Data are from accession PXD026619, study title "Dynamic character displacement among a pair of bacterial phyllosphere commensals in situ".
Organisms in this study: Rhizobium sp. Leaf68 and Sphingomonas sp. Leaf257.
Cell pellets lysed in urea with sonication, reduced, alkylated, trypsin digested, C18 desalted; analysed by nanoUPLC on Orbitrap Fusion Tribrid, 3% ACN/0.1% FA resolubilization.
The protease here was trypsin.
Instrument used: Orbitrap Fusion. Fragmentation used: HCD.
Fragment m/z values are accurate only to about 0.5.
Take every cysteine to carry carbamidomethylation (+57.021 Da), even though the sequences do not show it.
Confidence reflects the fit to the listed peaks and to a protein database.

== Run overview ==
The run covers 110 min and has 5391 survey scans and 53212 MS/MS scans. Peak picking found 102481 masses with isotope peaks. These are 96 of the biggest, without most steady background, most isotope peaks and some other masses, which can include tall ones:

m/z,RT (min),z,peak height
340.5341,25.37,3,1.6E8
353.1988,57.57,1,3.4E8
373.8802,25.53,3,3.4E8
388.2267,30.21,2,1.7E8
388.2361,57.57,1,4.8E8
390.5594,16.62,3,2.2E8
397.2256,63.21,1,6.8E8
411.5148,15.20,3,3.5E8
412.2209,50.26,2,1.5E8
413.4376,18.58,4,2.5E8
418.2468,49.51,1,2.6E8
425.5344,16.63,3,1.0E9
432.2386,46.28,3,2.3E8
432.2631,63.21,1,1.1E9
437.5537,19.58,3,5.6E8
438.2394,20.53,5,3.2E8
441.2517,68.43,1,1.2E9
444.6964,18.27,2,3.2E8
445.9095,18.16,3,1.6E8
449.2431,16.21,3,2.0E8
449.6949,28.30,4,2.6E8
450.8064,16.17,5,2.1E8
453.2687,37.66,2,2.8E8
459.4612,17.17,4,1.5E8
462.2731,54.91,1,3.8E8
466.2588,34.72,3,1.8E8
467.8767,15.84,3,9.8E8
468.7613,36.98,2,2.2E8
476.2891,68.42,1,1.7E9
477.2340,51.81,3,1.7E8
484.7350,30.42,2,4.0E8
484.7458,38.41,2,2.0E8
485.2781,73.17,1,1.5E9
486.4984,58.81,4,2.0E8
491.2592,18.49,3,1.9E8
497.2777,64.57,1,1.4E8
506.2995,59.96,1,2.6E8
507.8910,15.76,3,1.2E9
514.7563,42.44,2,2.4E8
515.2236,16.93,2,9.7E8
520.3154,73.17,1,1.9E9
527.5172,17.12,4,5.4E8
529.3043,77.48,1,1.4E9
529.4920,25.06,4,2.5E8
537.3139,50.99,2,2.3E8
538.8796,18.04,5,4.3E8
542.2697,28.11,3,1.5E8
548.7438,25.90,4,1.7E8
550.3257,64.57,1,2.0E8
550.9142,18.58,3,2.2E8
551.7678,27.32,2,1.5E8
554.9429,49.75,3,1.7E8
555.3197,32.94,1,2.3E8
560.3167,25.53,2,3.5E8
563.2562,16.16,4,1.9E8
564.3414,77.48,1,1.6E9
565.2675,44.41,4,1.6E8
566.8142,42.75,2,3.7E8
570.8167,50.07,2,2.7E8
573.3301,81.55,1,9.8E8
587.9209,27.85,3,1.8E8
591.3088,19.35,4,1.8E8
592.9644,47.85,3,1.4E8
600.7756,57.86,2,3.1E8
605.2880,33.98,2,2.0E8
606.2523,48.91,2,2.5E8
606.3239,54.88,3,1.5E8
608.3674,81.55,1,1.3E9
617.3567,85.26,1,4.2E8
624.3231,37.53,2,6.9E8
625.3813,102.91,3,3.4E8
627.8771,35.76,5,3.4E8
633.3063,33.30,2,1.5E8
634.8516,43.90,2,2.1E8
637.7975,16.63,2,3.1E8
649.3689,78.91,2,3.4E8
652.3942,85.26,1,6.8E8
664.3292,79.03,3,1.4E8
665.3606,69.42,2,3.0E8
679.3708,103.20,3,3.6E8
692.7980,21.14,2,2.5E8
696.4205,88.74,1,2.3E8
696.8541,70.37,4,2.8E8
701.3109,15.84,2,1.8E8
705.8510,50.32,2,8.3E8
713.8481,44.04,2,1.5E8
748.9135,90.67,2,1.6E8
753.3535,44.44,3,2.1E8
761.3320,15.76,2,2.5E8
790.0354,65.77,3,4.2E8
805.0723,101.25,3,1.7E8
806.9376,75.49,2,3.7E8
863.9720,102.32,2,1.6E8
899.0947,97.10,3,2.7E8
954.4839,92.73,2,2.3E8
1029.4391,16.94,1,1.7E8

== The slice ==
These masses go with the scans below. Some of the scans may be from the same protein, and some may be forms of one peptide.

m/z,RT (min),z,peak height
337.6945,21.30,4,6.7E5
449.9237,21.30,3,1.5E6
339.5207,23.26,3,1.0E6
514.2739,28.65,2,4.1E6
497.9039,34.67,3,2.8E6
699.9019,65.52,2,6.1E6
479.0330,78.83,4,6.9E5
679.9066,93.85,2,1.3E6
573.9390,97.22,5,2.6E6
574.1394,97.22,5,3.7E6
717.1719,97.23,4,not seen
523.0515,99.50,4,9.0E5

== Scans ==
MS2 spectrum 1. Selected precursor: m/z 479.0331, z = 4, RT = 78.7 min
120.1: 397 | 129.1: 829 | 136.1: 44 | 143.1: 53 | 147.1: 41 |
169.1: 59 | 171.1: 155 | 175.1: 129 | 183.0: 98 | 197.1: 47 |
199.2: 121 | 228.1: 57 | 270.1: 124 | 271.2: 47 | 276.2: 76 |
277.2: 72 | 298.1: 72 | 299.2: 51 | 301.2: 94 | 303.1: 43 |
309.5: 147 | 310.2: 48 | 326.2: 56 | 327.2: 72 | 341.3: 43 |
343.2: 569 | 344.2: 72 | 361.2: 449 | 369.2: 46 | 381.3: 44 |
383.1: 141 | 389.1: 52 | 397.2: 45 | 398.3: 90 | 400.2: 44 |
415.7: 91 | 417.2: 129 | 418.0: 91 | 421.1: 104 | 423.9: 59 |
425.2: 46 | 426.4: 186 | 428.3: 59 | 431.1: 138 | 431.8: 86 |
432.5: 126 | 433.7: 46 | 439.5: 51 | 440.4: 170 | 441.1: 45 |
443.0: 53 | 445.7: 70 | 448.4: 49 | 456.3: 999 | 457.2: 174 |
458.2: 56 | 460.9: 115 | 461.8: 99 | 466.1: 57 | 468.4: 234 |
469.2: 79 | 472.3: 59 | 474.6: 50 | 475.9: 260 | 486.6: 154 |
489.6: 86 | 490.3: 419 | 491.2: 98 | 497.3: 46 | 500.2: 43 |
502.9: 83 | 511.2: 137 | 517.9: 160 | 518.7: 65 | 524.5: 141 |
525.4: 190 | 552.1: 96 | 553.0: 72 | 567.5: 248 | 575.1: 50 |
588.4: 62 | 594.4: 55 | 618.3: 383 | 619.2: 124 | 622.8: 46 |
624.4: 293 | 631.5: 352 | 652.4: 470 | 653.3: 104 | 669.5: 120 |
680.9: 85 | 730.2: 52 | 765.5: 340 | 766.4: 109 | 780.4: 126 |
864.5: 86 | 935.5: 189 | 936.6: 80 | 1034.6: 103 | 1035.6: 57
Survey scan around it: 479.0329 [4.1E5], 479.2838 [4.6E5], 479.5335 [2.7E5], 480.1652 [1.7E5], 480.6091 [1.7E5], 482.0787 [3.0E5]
Labelled peaks: 175.1 (y1+ +R), 276.2 (y2+ +T), 440.4 (y7++), 631.5 (y11++), 270.1 (b2+ +LR), 652.4 (b5+ +LRI), 489.6 (b8++ +PVE), 1034.6 (b9+ +G), 517.9 (b9++), 624.4 (a5+), 120.1 (Imm-F), 653.3 (b5+ M+1), 1035.6 (b9+ M+1)
Likeliest peptide: LRLRIPVEGDIDFLTR (confidence 25%); alternatively AVVRVVSRALVETDELR via the M+1 peak (confidence 25%)
The evidence is split between these peptides.

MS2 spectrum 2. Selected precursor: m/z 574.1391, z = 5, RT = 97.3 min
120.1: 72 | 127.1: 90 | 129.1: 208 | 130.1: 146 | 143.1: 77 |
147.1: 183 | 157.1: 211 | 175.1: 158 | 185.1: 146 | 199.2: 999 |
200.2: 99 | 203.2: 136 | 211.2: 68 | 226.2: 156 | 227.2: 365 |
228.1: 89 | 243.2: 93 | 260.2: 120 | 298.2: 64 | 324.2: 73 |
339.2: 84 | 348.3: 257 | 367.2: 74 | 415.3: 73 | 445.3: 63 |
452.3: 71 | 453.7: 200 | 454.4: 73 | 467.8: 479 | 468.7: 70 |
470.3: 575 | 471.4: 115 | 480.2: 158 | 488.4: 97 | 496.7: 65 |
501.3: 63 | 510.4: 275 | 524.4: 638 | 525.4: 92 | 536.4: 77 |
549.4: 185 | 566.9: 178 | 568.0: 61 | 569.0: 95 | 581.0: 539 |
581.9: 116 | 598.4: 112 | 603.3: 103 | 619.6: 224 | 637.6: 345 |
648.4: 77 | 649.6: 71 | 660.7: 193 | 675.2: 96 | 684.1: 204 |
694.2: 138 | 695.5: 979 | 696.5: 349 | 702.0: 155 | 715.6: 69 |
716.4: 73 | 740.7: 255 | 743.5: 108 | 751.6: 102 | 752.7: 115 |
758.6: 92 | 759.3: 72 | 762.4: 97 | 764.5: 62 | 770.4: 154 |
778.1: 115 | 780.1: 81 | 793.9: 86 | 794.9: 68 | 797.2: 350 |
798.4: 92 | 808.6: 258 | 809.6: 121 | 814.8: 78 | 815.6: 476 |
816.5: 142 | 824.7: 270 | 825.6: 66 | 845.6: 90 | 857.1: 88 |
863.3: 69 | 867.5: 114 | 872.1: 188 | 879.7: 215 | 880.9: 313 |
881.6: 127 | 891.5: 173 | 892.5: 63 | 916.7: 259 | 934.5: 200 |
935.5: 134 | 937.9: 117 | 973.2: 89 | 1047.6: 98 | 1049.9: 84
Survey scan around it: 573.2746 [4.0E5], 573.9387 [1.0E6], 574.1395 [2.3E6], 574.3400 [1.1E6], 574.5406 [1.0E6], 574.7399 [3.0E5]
Labelled peaks: 147.1 (y1+ +K), 260.2 (y2+ +L), 470.3 (y4+ +PL), 598.4 (y5+ +K), 695.5 (y6+ +P), 348.3 (y6++), 808.6 (y7+ +L), 879.7 (y8+ +A), 684.1 (y13++), 740.7 (y14++ +I), 797.2 (y15++ +L), 880.9 (y24+++), 227.2 (b2+ +LL), 298.2 (b3+ +A), 581.0 (b10++), 637.6 (b11++ +I), 129.1 (y1-H2O+), 243.2 (y2-NH3+), 452.3 (y4-H2O+), 891.5 (b8-NH3+), 199.2 (a2+), 471.4 (y4+ M+1), 696.5 (y6+ M+1), 809.6 (y7+ M+1), 892.5 (b8-NH3+ M+1)
Likeliest peptide: LLAMEPRPDHILIETSGLALPKPLLK via the M+1 peak (confidence 99%)

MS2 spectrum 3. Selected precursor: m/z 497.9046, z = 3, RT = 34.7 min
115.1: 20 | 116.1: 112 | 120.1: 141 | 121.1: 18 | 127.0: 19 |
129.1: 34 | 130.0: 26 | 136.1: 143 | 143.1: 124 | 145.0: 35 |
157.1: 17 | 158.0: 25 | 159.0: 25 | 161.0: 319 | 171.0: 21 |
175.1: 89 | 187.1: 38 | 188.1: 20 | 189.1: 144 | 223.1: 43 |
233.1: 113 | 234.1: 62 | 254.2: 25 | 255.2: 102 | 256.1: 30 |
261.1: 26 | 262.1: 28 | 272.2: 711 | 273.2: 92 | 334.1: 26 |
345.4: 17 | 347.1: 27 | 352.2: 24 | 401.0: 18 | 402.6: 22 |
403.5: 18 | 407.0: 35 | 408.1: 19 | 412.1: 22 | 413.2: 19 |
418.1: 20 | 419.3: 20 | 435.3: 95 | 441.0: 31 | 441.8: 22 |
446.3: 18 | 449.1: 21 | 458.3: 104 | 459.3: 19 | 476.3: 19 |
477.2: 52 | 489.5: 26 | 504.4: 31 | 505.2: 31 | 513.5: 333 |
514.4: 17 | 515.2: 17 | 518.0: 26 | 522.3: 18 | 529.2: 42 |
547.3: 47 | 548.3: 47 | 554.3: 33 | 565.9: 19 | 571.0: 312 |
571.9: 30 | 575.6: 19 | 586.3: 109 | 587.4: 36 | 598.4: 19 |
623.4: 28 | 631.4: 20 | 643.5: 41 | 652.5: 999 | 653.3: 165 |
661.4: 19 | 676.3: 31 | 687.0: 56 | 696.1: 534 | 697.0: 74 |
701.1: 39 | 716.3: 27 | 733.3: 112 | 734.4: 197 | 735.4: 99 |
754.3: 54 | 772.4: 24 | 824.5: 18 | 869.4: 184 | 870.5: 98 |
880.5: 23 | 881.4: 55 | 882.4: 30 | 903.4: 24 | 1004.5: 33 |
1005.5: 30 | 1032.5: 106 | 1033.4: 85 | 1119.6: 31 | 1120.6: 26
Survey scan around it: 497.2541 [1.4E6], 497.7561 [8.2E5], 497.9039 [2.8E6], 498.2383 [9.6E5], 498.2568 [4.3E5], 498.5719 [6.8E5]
Labelled peaks: 175.1 (y1+ +R), 272.2 (y2+ +P), 458.3 (y4+ +GE), 529.2 (y5+ +A), 586.3 (y6+ +G), 772.4 (y7+ +W), 869.4 (y8+ +P), 435.3 (y8++), 513.5 (y9++ +R), 571.0 (y10++ +D), 652.5 (y11++ +Y), 696.1 (y12++ +S), 189.1 (b2+ +TS), 352.2 (b3+ +Y), 623.4 (b5+ +DR), 254.2 (y2-H2O+), 255.2 (y2-NH3+), 754.3 (y7-H2O+), 171.0 (b2-H2O+), 334.1 (b3-H2O+), 449.1 (b4-H2O+), 161.0 (a2+), 136.1 (Imm-Y), 159.0 (Imm-W), 459.3 (y4+ M+1), 587.4 (y6+ M+1), 870.5 (y8+ M+1)
Likeliest peptide: TSYDRPWGAGEPR (confidence 99%)

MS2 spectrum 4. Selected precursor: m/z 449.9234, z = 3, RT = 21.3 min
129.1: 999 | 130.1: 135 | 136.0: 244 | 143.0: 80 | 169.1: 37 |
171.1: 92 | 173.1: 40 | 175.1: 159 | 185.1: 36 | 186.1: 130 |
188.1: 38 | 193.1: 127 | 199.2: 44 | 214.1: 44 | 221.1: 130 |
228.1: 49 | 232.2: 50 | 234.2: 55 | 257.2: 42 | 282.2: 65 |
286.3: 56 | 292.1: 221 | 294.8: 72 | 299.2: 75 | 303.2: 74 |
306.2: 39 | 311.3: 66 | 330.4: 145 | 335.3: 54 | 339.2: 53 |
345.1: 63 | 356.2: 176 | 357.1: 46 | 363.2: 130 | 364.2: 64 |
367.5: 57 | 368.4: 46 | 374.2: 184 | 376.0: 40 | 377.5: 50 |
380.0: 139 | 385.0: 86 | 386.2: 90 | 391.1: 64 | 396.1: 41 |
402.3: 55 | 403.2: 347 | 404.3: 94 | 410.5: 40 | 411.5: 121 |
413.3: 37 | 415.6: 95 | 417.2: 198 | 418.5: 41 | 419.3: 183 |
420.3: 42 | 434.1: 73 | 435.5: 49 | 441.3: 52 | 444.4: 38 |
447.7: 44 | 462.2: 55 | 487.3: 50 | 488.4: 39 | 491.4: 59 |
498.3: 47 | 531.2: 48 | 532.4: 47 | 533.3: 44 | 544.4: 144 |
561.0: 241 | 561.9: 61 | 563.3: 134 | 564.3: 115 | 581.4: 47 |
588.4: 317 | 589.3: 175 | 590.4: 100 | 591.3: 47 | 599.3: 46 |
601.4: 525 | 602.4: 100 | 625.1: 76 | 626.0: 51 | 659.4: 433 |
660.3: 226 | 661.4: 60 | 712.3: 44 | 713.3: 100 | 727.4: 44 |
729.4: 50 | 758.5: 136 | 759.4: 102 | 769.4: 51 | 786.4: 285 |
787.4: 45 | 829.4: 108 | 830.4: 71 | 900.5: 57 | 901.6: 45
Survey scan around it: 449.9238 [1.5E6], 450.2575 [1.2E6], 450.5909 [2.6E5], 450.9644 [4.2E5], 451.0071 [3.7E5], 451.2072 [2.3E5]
Labelled peaks: 175.1 (y1+ +R), 306.2 (y2+ +M), 403.2 (y3+ +P), 531.2 (y4+ +K), 588.4 (y5+ +G), 659.4 (y6+ +A), 330.4 (y6++), 758.5 (y7+ +V), 380.0 (y7++), 829.4 (y8+ +A), 900.5 (y9+ +A), 561.0 (y11++ +GY), 417.2 (y12+++ +K), 228.1 (b2+ +VK), 143.0 (b3++ +G), 257.2 (a3+), 136.0 (Imm-Y), 404.3 (y3+ M+1), 660.3 (y6+ M+1), 830.4 (y8+ M+1)
Likeliest peptide: VKGYAAVAGKPMR (confidence 99%)

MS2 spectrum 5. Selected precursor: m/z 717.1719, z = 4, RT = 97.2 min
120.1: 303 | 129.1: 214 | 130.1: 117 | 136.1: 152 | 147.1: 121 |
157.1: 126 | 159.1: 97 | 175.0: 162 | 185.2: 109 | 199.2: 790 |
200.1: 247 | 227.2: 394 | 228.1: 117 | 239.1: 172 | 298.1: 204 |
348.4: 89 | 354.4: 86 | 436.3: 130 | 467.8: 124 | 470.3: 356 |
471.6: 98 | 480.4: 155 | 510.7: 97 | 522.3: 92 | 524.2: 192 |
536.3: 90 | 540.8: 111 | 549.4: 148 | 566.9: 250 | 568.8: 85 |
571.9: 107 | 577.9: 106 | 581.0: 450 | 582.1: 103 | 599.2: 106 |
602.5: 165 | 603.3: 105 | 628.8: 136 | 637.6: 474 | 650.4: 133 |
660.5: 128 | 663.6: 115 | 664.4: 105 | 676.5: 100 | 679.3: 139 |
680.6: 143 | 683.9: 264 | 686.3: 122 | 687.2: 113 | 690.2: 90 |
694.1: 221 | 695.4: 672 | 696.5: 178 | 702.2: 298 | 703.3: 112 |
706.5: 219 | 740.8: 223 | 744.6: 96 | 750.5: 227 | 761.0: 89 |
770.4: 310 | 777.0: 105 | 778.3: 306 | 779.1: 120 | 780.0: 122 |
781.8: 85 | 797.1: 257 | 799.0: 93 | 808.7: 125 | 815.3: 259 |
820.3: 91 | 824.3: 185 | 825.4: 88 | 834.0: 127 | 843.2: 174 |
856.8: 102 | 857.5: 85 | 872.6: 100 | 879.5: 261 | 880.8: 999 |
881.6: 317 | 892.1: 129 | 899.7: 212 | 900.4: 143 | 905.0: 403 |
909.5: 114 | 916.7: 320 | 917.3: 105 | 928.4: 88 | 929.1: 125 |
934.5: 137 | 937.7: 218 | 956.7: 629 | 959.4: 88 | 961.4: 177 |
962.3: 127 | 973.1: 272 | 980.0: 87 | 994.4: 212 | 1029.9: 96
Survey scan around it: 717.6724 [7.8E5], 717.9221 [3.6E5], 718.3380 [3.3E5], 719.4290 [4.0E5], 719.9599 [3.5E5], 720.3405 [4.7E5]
Labelled peaks: 147.1 (y1+ +K), 470.3 (y4+ +PLL), 695.4 (y6+ +PK), 808.7 (y7+ +L), 879.5 (y8+ +A), 683.9 (y13++), 740.8 (y14++ +I), 797.1 (y15++ +L), 770.4 (y21+++), 880.8 (y24+++ +AME), 227.2 (b2+ +LL), 298.1 (b3+ +A), 581.0 (b10++), 637.6 (b11++ +I), 694.1 (b12++ +L), 750.5 (b13++ +I), 937.7 (b17++), 199.2 (a2+), 696.5 (y6+ M+1)
Likeliest peptide: LLAMEPRPDHILIETSGLALPKPLLK (confidence 99%)

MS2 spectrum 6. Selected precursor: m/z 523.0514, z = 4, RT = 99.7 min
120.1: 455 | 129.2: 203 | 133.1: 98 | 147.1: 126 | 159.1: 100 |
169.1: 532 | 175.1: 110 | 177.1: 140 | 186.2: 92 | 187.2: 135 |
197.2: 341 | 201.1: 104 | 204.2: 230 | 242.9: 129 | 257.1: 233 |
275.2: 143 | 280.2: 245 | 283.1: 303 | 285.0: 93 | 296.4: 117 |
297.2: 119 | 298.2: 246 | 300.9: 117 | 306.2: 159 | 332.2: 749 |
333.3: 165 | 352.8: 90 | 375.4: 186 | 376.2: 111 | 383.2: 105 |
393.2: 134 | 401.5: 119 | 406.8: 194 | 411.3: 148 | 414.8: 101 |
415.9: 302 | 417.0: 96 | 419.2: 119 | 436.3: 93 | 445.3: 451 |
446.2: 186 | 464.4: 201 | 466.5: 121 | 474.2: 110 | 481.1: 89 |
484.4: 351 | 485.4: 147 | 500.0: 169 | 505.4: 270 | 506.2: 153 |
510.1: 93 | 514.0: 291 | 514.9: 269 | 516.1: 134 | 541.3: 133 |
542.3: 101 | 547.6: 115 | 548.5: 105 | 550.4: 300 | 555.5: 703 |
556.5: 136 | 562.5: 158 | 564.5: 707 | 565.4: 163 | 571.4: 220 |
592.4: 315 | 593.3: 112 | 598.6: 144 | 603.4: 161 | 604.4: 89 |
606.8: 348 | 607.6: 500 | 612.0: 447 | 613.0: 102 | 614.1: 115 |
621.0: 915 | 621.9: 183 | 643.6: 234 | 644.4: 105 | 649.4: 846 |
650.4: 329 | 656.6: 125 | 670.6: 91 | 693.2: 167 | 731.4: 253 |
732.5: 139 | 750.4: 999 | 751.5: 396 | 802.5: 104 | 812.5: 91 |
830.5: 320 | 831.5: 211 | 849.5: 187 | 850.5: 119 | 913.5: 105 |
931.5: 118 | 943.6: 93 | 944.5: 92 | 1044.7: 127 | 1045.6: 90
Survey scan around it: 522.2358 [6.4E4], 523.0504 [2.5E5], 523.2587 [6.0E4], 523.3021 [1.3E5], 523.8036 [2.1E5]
Labelled peaks: 147.1 (y1+ +K), 204.2 (y2+ +G), 275.2 (y3+ +A), 332.2 (y4+ +G), 445.3 (y5+ +L), 592.4 (y6+ +F), 649.4 (y7+ +G), 750.4 (y8+ +T), 849.5 (y9+ +V), 603.4 (b5+), 731.4 (b6+ +K), 830.5 (b7+ +V), 415.9 (b7++), 464.4 (b8++ +P), 514.0 (b9++ +V), 564.5 (b10++ +T), 621.0 (b11++ +I), 670.6 (b12++ +V), 943.6 (b18++), 129.2 (y1-H2O+), 186.2 (y2-H2O+), 187.2 (y2-NH3+), 812.5 (b7-H2O+), 555.5 (b10-H2O++), 612.0 (b11-H2O++), 120.1 (Imm-F), 446.2 (y5+ M+1), 593.3 (y6+ M+1), 650.4 (y7+ M+1), 732.5 (b6+ M+1), 751.5 (y8+ M+1), 850.5 (y9+ M+1)
Likeliest peptide: MRDLSKVPVTIVTGFLGAGK (confidence 99%)

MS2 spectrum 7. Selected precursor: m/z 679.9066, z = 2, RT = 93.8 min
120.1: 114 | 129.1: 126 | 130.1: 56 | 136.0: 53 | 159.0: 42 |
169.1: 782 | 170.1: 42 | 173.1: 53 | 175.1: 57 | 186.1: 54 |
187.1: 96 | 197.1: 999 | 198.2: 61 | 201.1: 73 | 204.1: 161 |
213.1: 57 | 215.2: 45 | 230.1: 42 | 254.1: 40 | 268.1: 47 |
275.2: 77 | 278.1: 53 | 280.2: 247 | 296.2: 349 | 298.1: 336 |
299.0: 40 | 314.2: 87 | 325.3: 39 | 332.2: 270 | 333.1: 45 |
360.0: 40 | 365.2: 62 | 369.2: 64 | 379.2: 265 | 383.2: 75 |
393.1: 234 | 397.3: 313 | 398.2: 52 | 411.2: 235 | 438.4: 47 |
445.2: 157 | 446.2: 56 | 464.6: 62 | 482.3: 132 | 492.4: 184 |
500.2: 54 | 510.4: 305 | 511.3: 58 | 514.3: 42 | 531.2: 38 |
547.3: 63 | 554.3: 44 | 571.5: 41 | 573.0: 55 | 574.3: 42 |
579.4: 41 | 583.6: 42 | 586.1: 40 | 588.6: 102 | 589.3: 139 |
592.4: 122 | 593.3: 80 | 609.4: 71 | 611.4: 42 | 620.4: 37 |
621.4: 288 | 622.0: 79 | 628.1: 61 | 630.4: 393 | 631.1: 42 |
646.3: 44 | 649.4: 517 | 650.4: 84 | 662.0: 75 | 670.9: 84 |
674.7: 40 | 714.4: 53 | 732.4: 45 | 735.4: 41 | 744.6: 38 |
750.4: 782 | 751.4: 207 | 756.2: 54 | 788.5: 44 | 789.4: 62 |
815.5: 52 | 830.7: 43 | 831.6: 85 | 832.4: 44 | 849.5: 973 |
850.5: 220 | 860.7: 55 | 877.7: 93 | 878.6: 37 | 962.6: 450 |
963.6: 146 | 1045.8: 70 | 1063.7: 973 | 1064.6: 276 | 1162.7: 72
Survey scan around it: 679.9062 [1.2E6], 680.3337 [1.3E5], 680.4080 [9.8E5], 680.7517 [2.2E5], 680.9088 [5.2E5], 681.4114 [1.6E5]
Compared with scan 6, this peptide measures about 730.38 Da lighter. Shared peaks include scan 6's y2+, y3+, y4+, y5+, y6+, y7+, y8+ and y9+.
Labelled peaks: 204.1 (y2+ +GK), 275.2 (y3+ +A), 332.2 (y4+ +G), 445.2 (y5+ +L), 592.4 (y6+ +F), 649.4 (y7+ +G), 750.4 (y8+ +T), 849.5 (y9+ +V), 962.6 (y10+ +I), 1063.7 (y11+ +T), 1162.7 (y12+ +V), 630.4 (y13++ +P), 197.1 (b2+ +VP), 296.2 (b3+ +V), 397.3 (b4+ +T), 510.4 (b5+ +I), 609.4 (b6+ +V), 129.1 (y1-H2O+), 187.1 (y2-NH3+), 314.2 (y4-H2O+), 574.3 (y6-H2O+), 732.4 (y8-H2O+), 621.4 (y13-H2O++), 278.1 (b3-H2O+), 379.2 (b4-H2O+), 492.4 (b5-H2O+), 169.1 (a2+), 369.2 (a4+), 482.3 (a5+), 670.9 (precursor-H2O++), 120.1 (Imm-F), 398.2 (b4+ M+1), 446.2 (y5+ M+1), 511.3 (b5+ M+1), 650.4 (y7+ M+1), 751.4 (y8+ M+1), 850.5 (y9+ M+1), 963.6 (y10+ M+1), 1064.6 (y11+ M+1)
Likeliest peptide: VPVTIVTGFLGAGK (confidence 99%)

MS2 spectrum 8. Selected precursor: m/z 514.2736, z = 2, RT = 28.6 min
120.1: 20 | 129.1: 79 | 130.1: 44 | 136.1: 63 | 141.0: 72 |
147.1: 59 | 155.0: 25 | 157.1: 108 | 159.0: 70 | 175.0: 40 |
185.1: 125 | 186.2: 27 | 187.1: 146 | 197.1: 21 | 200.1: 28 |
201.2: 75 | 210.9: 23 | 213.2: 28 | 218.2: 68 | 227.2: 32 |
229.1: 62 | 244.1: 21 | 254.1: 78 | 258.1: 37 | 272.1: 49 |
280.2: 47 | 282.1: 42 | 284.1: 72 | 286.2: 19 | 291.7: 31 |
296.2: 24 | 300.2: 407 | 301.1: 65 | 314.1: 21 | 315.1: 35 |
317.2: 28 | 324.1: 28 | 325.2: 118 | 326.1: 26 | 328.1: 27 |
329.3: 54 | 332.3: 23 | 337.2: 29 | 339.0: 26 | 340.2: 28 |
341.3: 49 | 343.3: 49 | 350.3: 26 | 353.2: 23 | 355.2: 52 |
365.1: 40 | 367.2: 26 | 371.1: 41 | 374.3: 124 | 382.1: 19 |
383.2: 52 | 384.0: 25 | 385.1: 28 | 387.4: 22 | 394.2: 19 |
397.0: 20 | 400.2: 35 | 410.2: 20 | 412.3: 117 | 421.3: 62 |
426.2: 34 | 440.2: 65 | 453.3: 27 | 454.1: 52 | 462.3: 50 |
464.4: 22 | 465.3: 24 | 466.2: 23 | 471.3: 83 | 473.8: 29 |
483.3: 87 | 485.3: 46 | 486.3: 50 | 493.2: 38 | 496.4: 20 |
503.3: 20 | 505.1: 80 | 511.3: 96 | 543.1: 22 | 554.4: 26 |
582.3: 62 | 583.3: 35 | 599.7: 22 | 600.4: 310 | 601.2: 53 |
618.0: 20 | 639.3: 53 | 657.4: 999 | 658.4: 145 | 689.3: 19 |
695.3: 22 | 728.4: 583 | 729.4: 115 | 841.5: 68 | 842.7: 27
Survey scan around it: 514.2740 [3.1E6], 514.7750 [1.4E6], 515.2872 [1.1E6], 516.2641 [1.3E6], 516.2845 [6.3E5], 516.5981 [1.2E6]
Labelled peaks: 147.1 (y1+ +K), 218.2 (y2+ +A), 317.2 (y3+ +V), 374.3 (y4+ +G), 600.4 (y6+ +PE), 657.4 (y7+ +G), 728.4 (y8+ +A), 841.5 (y9+ +L), 187.1 (b2+ +AD), 300.2 (b3+ +L), 201.2 (y2-NH3+), 485.3 (y5-H2O+), 486.3 (y5-NH3+), 639.3 (y7-H2O+), 412.3 (y9-H2O++), 282.1 (b3-H2O+), 353.2 (b4-H2O+), 343.3 (a4+), 505.1 (precursor-H2O++), 658.4 (y7+ M+1), 729.4 (y8+ M+1)
Likeliest peptide: ADLAGPEGVAK (confidence 99%)

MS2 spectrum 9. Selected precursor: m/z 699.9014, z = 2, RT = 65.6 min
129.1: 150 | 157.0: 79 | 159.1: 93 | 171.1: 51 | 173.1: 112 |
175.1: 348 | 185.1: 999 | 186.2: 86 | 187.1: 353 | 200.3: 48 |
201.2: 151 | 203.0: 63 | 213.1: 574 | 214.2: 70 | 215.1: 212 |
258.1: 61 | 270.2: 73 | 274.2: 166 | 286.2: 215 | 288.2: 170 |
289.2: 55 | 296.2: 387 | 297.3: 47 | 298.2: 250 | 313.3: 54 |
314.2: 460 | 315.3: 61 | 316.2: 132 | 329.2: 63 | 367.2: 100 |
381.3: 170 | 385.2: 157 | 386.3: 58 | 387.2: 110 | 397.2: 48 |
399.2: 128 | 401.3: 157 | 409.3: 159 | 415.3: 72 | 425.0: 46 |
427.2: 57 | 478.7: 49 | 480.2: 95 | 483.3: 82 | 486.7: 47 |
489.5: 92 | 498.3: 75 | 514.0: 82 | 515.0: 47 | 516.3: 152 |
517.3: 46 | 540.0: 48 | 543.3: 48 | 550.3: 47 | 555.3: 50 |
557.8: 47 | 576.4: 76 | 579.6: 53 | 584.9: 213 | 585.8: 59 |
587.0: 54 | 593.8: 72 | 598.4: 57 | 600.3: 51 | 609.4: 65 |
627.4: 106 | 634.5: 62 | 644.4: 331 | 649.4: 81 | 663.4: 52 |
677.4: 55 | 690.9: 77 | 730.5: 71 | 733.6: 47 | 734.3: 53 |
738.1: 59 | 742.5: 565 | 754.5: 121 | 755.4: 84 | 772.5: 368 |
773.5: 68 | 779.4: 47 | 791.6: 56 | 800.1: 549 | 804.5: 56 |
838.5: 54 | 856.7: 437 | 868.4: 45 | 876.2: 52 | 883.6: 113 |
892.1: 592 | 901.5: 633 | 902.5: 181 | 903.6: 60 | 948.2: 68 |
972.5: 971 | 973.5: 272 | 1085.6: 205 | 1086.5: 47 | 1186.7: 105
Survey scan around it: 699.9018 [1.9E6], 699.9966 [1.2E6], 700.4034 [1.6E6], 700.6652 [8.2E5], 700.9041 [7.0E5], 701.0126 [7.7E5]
Labelled peaks: 175.1 (y1+ +R), 288.2 (y2+ +L), 401.3 (y3+ +I), 516.3 (y4+ +D), 644.4 (y5+ +Q), 772.5 (y6+ +Q), 901.5 (y7+ +E), 972.5 (y8+ +A), 1085.6 (y9+ +L), 543.3 (y9++), 1186.7 (y10+ +T), 213.1 (b2+ +IV), 314.2 (b3+ +T), 427.2 (b4+ +L), 627.4 (b6+ +AE), 883.6 (b8+ +QQ), 270.2 (y2-H2O+), 754.5 (y6-H2O+), 584.9 (y10-H2O++), 296.2 (b3-H2O+), 409.3 (b4-H2O+), 609.4 (b6-H2O+), 185.1 (a2+), 286.2 (a3+), 399.2 (a4+), 690.9 (precursor-H2O++), 517.3 (y4+ M+1), 773.5 (y6+ M+1), 902.5 (y7+ M+1), 973.5 (y8+ M+1), 1086.5 (y9+ M+1)
Likeliest peptide: IVTLAEQQDILR (confidence 99%)

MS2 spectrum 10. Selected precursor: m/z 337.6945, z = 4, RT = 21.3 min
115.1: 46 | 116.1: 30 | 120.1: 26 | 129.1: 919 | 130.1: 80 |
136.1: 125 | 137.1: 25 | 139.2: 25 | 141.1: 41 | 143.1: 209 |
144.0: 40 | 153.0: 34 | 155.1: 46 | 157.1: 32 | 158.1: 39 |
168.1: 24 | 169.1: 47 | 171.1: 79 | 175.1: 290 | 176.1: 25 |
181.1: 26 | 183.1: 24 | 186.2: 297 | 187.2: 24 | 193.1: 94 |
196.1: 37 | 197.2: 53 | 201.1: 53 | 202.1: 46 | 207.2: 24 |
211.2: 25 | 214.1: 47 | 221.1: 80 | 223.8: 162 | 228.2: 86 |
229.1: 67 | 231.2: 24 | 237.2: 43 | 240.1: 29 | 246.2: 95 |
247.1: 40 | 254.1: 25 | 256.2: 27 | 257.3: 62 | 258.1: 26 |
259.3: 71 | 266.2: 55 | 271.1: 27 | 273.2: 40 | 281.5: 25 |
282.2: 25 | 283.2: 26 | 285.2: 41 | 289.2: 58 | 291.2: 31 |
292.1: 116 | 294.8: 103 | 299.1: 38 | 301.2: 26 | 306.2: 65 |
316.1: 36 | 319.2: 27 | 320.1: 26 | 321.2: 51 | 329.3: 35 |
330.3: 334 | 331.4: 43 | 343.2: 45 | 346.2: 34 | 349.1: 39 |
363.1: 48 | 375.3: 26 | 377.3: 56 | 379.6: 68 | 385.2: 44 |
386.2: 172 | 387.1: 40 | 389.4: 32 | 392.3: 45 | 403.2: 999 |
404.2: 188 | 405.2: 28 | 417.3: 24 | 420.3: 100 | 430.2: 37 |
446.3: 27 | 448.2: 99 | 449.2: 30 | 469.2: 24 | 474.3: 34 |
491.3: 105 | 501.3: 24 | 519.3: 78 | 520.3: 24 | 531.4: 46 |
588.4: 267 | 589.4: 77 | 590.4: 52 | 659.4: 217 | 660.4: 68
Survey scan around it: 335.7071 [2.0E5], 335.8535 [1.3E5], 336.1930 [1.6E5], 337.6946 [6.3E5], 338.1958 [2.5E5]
Same neutral mass as scan 4, at another charge and at about the same time. The peaks in common include that scan's b3++, y1+, y2+, y3+, y4+, y5+, y6+ and y6++.
Labelled peaks: 175.1 (y1+ +R), 306.2 (y2+ +M), 403.2 (y3+ +P), 531.4 (y4+ +K), 588.4 (y5+ +G), 294.8 (y5++), 659.4 (y6+ +A), 330.3 (y6++), 228.2 (b2+ +VK), 285.2 (b3+ +G), 143.1 (b3++), 448.2 (b4+ +Y), 519.3 (b5+ +A), 386.2 (y3-NH3+), 420.3 (a4+), 491.3 (a5+), 136.1 (Imm-Y), 387.1 (y3-NH3+ M+1), 404.2 (y3+ M+1), 449.2 (b4+ M+1), 520.3 (b5+ M+1), 589.4 (y5+ M+1), 660.4 (y6+ M+1)
Likeliest peptide: VKGYAAVAGKPMR (confidence 99%)

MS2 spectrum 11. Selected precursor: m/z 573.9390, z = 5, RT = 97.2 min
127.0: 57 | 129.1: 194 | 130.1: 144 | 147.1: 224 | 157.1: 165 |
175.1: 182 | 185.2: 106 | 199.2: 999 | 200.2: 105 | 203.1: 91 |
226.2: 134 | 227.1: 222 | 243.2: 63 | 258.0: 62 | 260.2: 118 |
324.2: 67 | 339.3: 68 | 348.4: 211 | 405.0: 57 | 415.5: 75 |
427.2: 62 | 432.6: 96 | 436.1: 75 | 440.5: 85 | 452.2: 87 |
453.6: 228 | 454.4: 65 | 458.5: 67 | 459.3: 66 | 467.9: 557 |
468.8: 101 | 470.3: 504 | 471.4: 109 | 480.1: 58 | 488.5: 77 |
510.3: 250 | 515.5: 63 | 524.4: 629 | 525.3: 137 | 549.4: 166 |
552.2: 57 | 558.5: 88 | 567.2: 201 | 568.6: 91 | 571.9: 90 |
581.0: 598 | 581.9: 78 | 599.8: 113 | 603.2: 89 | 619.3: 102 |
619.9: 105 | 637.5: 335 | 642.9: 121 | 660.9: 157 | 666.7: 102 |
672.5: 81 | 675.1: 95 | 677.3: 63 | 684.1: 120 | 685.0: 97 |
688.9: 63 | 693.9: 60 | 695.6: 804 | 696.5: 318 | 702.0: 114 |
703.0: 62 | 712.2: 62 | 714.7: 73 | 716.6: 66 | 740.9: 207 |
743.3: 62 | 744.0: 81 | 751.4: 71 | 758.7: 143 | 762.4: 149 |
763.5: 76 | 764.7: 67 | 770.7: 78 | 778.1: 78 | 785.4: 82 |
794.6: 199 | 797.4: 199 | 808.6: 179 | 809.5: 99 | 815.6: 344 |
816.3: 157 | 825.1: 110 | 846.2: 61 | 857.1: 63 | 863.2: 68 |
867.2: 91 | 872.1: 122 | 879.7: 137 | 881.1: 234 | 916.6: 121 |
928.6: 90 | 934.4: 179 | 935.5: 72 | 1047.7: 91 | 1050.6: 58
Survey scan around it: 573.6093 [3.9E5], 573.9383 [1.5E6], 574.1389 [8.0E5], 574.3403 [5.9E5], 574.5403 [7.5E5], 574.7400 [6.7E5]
Same neutral mass as scan 5, in a different charge state and at about the same time. Shared peaks include that scan's b12++, y1+, y4+, y6+, y7+, y8+, y13++ and y14++.
Labelled peaks: 147.1 (y1+ +K), 260.2 (y2+ +L), 470.3 (y4+ +PL), 695.6 (y6+ +PK), 348.4 (y6++), 808.6 (y7+ +L), 879.7 (y8+ +A), 684.1 (y13++), 740.9 (y14++ +I), 227.1 (b2+ +LL), 581.0 (b10++), 637.5 (b11++ +I), 693.9 (b12++ +L), 129.1 (y1-H2O+), 243.2 (y2-NH3+), 928.6 (b17-H2O++), 199.2 (a2+), 471.4 (y4+ M+1), 696.5 (y6+ M+1), 809.5 (y7+ M+1)
Likeliest peptide: LLAMEPRPDHILIETSGLALPKPLLK (confidence 99%)

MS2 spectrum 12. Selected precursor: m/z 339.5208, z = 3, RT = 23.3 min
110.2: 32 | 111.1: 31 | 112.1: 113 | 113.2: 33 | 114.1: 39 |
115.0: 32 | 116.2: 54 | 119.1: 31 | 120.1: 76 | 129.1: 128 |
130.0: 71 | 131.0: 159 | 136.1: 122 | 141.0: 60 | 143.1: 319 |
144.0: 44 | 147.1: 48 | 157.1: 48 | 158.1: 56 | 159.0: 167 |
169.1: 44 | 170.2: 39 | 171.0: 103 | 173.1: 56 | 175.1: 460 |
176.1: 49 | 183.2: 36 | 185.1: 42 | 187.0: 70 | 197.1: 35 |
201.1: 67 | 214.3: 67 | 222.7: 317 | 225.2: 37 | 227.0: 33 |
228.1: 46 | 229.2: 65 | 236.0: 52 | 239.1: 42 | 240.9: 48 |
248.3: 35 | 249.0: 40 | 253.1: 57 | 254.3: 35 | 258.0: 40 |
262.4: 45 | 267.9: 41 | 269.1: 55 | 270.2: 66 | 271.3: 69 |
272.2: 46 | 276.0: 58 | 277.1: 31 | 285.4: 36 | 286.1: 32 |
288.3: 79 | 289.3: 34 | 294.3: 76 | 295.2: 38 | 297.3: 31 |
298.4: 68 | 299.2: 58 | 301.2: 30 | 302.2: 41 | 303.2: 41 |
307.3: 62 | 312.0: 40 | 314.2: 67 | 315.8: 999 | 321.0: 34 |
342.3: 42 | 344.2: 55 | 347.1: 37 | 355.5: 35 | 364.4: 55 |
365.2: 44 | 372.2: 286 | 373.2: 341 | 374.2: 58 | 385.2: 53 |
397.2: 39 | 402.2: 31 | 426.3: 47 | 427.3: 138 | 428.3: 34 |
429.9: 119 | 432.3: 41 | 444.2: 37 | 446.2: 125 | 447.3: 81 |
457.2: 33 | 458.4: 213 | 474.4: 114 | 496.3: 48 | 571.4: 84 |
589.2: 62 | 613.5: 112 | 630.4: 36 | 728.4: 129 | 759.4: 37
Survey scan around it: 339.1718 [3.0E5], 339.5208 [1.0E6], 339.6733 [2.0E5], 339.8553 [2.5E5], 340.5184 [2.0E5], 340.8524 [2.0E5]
Labelled peaks: nothing assigned
Likeliest peptide: unassigned

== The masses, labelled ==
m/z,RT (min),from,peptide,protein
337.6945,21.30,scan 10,VKGYAAVAGKPMR,cobW
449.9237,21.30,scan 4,VKGYAAVAGKPMR,cobW
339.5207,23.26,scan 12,unlabelled,-
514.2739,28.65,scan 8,ADLAGPEGVAK,cobW
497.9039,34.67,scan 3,TSYDRPWGAGEPR,cobW
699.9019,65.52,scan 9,IVTLAEQQDILR,cobW
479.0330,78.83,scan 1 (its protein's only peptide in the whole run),LRLRIPVEGDIDFLTR (only a guess),"GNAT family N-acetyltransferase (A0A6P0BIF7), if the peptide is right (rests on one peptide)"
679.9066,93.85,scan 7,VPVTIVTGFLGAGK,cobW
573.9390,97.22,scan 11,LLAMEPRPDHILIETSGLALPKPLLK,cobW
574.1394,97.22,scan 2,LLAMEPRPDHILIETSGLALPKPLLK via the M+1 peak,cobW
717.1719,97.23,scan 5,LLAMEPRPDHILIETSGLALPKPLLK,cobW
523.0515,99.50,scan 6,MRDLSKVPVTIVTGFLGAGK,cobW

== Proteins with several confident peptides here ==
- Scans 2, 3, 4, 5, 6, 7, 8, 9, 10 and 11: 7 peptides of Cobalamin biosynthesis protein CobW (cobW, A0A7Y7QVC2, Sphingomonas sanguinis). These scans cover residues 1-20, 89-114, 186-196, 273-297 and 309-321 of its 345 residues.